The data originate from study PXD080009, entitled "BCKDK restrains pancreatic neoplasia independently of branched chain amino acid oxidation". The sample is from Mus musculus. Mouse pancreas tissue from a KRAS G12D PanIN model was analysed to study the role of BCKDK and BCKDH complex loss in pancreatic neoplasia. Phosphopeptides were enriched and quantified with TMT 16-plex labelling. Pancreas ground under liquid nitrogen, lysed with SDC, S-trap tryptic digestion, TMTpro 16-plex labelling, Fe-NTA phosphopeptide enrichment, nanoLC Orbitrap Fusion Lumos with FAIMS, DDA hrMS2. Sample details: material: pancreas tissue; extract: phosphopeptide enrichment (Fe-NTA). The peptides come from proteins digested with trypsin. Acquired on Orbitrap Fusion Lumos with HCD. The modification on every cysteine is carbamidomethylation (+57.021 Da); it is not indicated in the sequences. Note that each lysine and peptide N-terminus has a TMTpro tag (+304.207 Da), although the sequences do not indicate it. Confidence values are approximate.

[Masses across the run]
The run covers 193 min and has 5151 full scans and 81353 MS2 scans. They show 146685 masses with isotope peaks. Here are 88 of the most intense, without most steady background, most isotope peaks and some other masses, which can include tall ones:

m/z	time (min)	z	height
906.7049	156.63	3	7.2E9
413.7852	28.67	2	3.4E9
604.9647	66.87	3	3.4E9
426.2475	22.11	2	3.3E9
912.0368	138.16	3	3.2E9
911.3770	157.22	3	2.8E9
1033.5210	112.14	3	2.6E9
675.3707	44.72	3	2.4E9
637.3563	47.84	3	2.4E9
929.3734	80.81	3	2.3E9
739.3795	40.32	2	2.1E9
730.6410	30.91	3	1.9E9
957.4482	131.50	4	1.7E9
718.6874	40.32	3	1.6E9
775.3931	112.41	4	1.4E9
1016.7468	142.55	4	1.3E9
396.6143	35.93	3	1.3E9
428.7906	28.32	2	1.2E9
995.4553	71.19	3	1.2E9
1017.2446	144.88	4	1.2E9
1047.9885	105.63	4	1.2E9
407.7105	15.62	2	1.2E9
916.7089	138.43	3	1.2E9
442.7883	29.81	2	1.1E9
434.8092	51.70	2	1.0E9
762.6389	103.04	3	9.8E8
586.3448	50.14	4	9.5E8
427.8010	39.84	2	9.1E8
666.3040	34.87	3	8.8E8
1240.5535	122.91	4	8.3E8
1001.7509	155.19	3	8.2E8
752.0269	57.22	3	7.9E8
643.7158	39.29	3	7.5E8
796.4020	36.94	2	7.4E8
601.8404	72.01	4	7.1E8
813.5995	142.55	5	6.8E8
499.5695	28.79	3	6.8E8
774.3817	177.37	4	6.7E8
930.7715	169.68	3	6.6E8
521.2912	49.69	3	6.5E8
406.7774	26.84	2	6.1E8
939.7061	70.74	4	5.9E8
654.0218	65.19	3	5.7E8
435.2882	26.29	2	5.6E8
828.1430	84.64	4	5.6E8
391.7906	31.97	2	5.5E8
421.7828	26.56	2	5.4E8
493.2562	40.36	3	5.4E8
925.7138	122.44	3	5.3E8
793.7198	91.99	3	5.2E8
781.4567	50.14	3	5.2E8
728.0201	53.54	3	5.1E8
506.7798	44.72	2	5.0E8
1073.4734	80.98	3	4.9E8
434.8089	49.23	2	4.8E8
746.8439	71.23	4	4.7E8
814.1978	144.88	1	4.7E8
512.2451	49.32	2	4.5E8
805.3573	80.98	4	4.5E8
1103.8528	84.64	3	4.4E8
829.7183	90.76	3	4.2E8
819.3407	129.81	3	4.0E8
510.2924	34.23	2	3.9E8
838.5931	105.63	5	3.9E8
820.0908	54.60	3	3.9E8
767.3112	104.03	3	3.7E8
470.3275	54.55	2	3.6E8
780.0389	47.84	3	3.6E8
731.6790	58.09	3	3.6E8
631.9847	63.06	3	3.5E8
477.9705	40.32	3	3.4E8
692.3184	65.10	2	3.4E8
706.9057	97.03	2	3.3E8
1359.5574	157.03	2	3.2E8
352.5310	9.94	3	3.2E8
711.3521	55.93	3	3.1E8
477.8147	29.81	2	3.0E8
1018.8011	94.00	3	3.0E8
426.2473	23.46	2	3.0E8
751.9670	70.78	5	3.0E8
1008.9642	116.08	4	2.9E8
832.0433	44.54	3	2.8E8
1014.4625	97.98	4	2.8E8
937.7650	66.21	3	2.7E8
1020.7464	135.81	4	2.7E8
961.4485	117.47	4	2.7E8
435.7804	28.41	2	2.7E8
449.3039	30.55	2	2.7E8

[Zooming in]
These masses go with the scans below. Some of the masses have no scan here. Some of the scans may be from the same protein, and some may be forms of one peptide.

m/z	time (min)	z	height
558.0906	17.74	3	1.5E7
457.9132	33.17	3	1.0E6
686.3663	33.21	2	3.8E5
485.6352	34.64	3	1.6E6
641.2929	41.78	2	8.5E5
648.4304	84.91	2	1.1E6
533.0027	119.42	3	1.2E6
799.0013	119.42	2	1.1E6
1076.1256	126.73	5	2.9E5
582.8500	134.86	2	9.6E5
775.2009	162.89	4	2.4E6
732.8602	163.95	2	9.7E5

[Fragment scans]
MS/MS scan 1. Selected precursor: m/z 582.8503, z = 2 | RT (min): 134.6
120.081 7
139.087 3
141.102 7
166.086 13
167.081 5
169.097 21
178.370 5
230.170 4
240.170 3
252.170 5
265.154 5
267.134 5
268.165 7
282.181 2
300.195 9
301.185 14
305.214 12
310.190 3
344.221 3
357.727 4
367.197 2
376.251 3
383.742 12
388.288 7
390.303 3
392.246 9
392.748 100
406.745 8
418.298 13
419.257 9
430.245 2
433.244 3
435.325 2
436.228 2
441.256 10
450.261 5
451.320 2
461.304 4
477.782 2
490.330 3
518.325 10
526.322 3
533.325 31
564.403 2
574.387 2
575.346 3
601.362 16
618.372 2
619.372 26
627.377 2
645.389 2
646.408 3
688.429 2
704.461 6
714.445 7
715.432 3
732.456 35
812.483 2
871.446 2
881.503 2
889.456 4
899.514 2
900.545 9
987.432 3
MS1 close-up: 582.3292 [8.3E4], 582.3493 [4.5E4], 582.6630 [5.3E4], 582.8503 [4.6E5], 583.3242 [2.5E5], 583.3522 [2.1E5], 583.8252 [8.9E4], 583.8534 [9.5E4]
Top candidate: NVTLPAVF, firm, 99%
Protein: Large ribosomal subunit protein uL4 (Rpl4, Q9D8E6)
Matched peaks: y1+ at 166.086, y2+ at 265.154, y4+ at 433.244, b1+ at 419.257, b2+ at 518.325, b3+ at 619.372, b4+ at 732.456, b6+ at 900.545, b3-H2O+ at 601.362, b4-H2O+ at 714.445, b4-NH3+ at 715.432, b5-NH3+ at 812.483, a2+ at 490.330, a4+ at 704.461, internal PAV at 268.165, internal LPA at 282.181, imm F at 120.081, tag ion at 305.214

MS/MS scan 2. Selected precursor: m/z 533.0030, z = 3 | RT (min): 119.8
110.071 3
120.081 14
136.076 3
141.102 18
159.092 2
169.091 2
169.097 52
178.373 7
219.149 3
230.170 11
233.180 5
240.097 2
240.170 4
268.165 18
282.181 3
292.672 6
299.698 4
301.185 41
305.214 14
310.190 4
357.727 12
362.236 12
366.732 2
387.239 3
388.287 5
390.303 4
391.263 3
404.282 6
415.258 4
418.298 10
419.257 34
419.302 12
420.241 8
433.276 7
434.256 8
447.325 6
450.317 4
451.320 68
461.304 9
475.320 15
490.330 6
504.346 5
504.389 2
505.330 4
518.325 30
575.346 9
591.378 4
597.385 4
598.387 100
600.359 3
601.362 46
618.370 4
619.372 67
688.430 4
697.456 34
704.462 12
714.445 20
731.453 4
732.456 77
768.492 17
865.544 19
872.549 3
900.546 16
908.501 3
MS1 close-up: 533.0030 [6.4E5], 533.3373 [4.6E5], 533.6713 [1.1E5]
Compared with scan 1, this peptide measures about 432.30 Da heavier. The peaks in common include that scan's b1+, b2+, b3+, b4+ and b6+. Shifted by that mass: scan 1's y1+ to 598.387 (y2+ here), y2+ to 697.456 (y3+ here), y4+ to 865.544 (y5+ here).
Top candidate: NVTLPAVFK, firm, 99%
Protein: Large ribosomal subunit protein uL4 (Rpl4, Q9D8E6)
Matched peaks: y1+ at 451.320, y2+ at 598.387, y2++ at 299.698, y3+ at 697.456, y4+ at 768.492, y5+ at 865.544, y5++ at 433.276, b1+ at 419.257, b2+ at 518.325, b3+ at 619.372, b4+ at 732.456, b6+ at 900.546, b3-H2O+ at 601.362, b4-H2O+ at 714.445, a1+ at 391.263, a2+ at 490.330, a3+ at 591.378, a4+ at 704.462, a6+ at 872.549, internal PA-CO at 141.102, internal PA at 169.097, internal PAV at 268.165, internal LPA at 282.181, imm F at 120.081, tag ion at 305.214

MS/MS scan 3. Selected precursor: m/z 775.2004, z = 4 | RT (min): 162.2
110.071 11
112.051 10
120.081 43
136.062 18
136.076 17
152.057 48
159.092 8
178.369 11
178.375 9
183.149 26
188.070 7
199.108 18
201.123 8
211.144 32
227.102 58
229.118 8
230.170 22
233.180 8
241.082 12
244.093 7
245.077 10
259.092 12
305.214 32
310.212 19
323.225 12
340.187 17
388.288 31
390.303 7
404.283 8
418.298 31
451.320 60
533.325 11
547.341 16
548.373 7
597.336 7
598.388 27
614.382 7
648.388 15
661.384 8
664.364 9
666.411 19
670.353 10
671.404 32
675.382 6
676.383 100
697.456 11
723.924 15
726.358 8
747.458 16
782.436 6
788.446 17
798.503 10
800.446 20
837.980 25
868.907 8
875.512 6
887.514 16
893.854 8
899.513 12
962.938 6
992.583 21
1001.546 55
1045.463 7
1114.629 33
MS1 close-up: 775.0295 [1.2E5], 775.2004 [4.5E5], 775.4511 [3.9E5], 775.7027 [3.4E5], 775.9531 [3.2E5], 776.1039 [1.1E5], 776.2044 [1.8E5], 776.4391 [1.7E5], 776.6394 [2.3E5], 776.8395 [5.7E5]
Top candidate: IEEVPELPLVVEDKVEGYK, firm, 99%
Protein: Large ribosomal subunit protein uL4 (Rpl4, Q9D8E6)
Matched peaks: y1+ at 451.320, y2+ at 614.382, y3+ at 671.404, y4+ at 800.446, y5+ at 899.513, y6++ at 666.411, y7++ at 723.924, y8++ at 788.446, y9++ at 837.980, y10++ at 887.514, y12++ at 992.583, b1+ at 418.298, b2+ at 547.341, b3+ at 676.383, b6+ at 1001.546, b7+ at 1114.629, y4-H2O+ at 782.436, a1+ at 390.303, a3+ at 648.388, internal LP-CO at 183.149, internal PE-CO at 199.108, internal EV-CO at 201.123, internal LP at 211.144, internal PE at 227.102, internal EV at 229.118, internal EE-H2O at 241.082, internal ED at 245.077, internal EE at 259.092, internal PLV at 310.212, internal PEL at 340.187, imm Y at 136.076, tag ion at 305.214

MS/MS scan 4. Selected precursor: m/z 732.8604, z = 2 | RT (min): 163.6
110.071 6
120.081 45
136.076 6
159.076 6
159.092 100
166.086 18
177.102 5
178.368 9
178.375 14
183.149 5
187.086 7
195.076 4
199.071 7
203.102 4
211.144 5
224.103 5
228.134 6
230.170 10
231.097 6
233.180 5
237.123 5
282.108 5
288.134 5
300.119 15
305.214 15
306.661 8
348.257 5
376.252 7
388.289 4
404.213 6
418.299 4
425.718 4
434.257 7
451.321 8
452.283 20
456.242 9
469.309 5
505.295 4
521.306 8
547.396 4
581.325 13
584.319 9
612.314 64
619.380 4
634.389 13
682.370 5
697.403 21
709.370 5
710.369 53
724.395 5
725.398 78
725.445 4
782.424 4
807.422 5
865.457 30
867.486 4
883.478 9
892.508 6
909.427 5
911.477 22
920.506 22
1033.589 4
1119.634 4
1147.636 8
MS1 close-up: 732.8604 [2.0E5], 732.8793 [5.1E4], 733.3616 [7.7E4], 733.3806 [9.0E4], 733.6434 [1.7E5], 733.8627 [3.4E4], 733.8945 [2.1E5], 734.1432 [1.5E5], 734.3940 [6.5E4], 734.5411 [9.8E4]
Top candidate: FCIWTESAF, firm, 98%
Protein: Large ribosomal subunit protein uL4 (Rpl4, Q9D8E6)
Matched peaks: y1+ at 166.086, y2+ at 237.123, b1+ at 452.283, b2+ at 612.314, b3+ at 725.398, b4+ at 911.477, a2+ at 584.319, a3+ at 697.403, a4+ at 883.478, internal SA at 159.076, internal TE-CO at 203.102, internal TE at 231.097, internal WT at 288.134, imm F at 120.081, imm W at 159.092, tag ion at 305.214

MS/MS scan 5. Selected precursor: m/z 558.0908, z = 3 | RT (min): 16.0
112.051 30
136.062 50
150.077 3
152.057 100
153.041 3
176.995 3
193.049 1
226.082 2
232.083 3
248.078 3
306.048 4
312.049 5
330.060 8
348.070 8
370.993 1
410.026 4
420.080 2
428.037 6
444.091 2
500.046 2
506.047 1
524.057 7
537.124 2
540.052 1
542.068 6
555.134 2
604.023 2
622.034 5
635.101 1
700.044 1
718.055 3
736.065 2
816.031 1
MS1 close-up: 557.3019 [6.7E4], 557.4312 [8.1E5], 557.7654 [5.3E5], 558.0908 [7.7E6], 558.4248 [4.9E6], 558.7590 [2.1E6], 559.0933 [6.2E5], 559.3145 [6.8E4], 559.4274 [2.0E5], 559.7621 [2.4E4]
Top candidate: no confident match

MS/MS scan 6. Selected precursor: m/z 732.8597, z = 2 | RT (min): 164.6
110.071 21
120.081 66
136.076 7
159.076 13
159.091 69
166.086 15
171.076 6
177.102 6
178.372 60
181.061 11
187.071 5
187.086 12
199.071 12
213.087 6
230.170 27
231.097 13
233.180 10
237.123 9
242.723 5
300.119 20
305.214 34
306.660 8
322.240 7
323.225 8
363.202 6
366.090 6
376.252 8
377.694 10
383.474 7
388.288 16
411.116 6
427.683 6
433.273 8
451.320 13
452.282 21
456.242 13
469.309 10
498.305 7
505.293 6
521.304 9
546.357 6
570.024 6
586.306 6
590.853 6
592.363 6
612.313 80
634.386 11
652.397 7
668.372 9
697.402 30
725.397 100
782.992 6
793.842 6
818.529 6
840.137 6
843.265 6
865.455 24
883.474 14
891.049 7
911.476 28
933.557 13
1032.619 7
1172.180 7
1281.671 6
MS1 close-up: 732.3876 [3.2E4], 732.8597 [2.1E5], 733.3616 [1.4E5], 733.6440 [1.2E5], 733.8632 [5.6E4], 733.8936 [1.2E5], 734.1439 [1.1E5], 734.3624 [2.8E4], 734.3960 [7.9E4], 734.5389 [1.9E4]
The same precursor as scan 4. Shared peaks include scan 4's b1+, b2+, b3+, b4+, y1+ and y2+.
Top candidate: FCIWTESAF, firm, 99%
Protein: Large ribosomal subunit protein uL4 (Rpl4, Q9D8E6)
Matched peaks: y1+ at 166.086, y2+ at 237.123, b1+ at 452.282, b2+ at 612.313, b3+ at 725.397, b4+ at 911.476, a3+ at 697.402, internal SA at 159.076, internal TE-H2O at 213.087, internal TE at 231.097, imm F at 120.081, imm W at 159.091, tag ion at 305.214

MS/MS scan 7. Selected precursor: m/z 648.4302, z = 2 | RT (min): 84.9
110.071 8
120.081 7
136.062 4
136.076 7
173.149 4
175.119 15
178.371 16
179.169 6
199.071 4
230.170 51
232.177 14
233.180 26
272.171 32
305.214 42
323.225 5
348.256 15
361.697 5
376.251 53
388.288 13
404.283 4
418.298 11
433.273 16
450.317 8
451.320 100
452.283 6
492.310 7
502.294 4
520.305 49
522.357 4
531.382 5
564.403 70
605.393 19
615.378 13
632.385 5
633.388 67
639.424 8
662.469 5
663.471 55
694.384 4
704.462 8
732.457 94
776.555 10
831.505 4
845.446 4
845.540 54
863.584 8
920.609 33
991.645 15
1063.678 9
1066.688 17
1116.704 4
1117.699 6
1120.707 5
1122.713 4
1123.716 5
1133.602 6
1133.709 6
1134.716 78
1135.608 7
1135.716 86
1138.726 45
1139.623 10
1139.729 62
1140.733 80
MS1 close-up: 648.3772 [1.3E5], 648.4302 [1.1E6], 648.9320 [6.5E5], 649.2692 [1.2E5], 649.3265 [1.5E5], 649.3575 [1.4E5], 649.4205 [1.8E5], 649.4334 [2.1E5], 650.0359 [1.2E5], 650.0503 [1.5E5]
Top candidate: AGSIVLK, firm, 99%
Protein: Actin-related protein 2/3 complex subunit 5 (Arpc5, Q9CPW4)
Matched peaks: y1+ at 451.320, y2+ at 564.403, y3+ at 663.471, y4+ at 776.555, y5+ at 863.584, y6+ at 920.609, b1+ at 376.251, b2+ at 433.273, b3+ at 520.305, b4+ at 633.388, b5+ at 732.457, b6+ at 845.540, b3-H2O+ at 502.294, b4-H2O+ at 615.378, a1+ at 348.256, a3+ at 492.310, a4+ at 605.393, a5+ at 704.462, prec-H2O++ at 639.424, tag ion at 305.214

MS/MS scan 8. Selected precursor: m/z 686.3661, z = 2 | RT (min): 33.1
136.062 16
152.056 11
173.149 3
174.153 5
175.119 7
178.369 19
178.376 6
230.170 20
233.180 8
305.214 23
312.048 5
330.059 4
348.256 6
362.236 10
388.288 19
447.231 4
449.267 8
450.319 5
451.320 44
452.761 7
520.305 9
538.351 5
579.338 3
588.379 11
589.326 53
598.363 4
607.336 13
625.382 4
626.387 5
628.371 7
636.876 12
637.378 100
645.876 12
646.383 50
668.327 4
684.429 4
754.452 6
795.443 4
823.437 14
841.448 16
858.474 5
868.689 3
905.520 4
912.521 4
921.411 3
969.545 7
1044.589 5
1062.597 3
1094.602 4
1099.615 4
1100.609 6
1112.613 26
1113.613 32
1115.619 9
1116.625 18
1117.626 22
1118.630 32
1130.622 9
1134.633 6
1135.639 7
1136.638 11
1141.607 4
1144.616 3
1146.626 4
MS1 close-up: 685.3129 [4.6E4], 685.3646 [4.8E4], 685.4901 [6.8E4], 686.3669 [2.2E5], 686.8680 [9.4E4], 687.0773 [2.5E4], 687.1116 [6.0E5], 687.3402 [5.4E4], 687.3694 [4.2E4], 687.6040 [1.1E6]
Top candidate: GSAS(+79.97)PHK, firm, 99%
Protein: CXXC-type zinc finger protein 1 (Cxxc1, Q9CWW7)
Matched peaks: y1+ at 451.320, y2+ at 588.379, b1+ at 362.236, b2+ at 449.267, b3+ at 520.305, b6+ at 921.411, y4-H3PO4+ at 754.452, y6-H3PO4+ at 912.521, b4-H3PO4+ at 589.326, b6-H3PO4+ at 823.437, prec-H3PO4++ at 637.378, tag ion at 305.214

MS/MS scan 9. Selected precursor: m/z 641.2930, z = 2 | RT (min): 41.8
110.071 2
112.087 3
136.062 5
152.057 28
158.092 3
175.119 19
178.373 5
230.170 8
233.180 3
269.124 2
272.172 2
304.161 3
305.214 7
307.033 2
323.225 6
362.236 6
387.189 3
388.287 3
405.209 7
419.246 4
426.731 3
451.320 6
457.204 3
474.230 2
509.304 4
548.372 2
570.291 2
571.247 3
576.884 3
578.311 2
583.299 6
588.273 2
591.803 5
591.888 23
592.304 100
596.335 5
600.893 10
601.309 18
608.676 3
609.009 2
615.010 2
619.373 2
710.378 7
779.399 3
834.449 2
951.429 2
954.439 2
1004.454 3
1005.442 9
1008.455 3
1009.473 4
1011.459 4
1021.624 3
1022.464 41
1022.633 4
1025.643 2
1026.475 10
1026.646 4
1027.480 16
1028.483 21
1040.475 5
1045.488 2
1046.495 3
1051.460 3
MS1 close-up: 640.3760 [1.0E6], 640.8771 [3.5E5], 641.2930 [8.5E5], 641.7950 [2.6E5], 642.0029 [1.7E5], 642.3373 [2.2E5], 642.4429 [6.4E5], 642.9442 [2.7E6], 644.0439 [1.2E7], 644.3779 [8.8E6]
Top candidate: GFSNS(+79.97)TER, firm, 98%
Protein: Inactive tyrosine-protein kinase PEAK1 (Peak1, Q69Z38)
Matched peaks: y1+ at 175.119, y2+ at 304.161, y3+ at 405.209, b1+ at 362.236, b2+ at 509.304, b3+ at 596.335, b4+ at 710.378, y1-NH3+ at 158.092, y4-H3PO4+ at 474.230, y5-H3PO4+ at 588.273, b5-H3PO4+ at 779.399, prec-H3PO4++ at 592.304, imm R-NH3 at 112.087, tag ion at 305.214

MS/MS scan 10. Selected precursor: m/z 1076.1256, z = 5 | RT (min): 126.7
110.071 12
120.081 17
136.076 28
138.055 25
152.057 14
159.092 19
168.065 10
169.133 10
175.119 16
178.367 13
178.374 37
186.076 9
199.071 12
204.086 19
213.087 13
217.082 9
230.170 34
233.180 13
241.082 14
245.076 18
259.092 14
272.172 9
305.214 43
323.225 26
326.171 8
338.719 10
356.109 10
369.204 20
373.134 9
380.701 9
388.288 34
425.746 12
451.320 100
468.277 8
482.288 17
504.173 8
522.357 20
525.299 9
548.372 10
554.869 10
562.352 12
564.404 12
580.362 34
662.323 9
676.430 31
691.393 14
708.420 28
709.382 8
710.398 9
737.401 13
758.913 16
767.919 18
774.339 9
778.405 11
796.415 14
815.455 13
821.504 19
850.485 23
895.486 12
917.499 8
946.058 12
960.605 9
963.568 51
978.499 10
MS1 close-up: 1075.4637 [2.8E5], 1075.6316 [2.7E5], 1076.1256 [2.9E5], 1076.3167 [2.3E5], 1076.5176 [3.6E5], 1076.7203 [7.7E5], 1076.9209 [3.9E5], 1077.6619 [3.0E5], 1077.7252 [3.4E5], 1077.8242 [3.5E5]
Top candidate: THGHLIPTGTQSLWVGNS(+79.97)DEDEEQEEKNEEWYQLQEK, speculative, 30%; alternatively THGHLIPTGTQS(+79.97)LWVGNSDEDEEQEEKNEEWYQLQEK, speculative, 30%; alternatively THGHLIPTGT(+79.97)QSLWVGNSDEDEEQEEKNEEWYQLQEK, speculative, 10%; alternatively THGHLIPTGTQSLWVGNSDEDEEQEEKNEEWY(+79.97)QLQEK, speculative, 10%; alternatively another sequence or form, speculative, 20%
Protein: Ankyrin repeat domain-containing protein 49 (Ankrd49, Q8VE42), if the peptide is right
Matched peaks, assuming the first: y1+ at 451.320, y2+ at 580.362, y3+ at 708.420, y4+ at 821.504, b4+ at 737.401, b4++ at 369.204, b5+ at 850.485, b5++ at 425.746, b6+ at 963.568, b6++ at 482.288, b12++ at 767.919, b14++ at 917.499, y2-H2O+ at 562.352, y3-NH3+ at 691.393, b12-H2O++ at 758.913, b13-H2O++ at 815.455, internal DE-CO at 217.082, internal EE-H2O at 241.082, internal DE at 245.076, internal EE at 259.092, internal NEE at 373.134, imm H at 110.071, imm Y at 136.076, imm W at 159.092, tag ion at 305.214

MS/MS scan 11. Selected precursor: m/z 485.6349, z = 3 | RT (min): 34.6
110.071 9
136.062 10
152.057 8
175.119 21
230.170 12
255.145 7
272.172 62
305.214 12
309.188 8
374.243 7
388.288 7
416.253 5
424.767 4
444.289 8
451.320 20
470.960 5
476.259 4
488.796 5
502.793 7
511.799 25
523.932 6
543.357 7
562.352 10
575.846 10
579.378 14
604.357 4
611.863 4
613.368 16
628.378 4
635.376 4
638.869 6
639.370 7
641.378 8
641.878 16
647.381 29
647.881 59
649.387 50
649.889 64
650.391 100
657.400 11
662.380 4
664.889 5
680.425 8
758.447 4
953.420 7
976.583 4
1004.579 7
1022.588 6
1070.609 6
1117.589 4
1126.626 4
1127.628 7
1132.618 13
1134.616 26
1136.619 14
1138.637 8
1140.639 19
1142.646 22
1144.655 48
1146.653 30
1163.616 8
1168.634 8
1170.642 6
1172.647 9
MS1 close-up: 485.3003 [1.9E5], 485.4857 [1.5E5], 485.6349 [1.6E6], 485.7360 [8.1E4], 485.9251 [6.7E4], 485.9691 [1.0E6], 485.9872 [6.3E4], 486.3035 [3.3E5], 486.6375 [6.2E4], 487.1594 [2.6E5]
Top candidate: RVNTTQK, good, 90%
Protein: Large ribosomal subunit protein uL4 (Rpl4, Q9D8E6)
Matched peaks: y1+ at 451.320, y2+ at 579.378, y3+ at 680.425, b6+ at 1004.579, b6++ at 502.793, y2-NH3+ at 562.352, b2-NH3+ at 543.357, b3-NH3+ at 657.400, b4-NH3+ at 758.447, a6+ at 976.583, tag ion at 305.214

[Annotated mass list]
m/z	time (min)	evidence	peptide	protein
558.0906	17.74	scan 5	not assigned	-
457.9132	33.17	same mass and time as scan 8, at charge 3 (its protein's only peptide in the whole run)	GSAS(+79.97)PHK	Cxxc1 (rests on one peptide)
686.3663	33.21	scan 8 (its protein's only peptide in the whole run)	GSAS(+79.97)PHK	Cxxc1 (rests on one peptide)
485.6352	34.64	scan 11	RVNTTQK	Rpl4
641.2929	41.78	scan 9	GFSNS(+79.97)TER	Peak1
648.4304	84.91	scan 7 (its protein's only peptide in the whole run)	AGSIVLK	Arpc5 (rests on one peptide)
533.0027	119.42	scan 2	NVTLPAVFK	Rpl4
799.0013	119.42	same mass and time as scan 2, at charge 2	NVTLPAVFK	Rpl4
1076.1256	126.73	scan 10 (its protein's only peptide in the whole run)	THGHLIPTGTQSLWVGNS(+79.97)DEDEEQEEKNEEWYQLQEK (only a guess)	Ankrd49, if the peptide is right (rests on one peptide)
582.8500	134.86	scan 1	NVTLPAVF	Rpl4
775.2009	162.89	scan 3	IEEVPELPLVVEDKVEGYK	Rpl4
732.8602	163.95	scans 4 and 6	FCIWTESAF	Rpl4

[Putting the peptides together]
- Scans 1, 2, 3, 4, 6 and 11: 5 peptides of Large ribosomal subunit protein uL4 (Rpl4, Q9D8E6). These scans cover residues 21-29, 114-120, 144-162 and 249-257 of its 419 residues.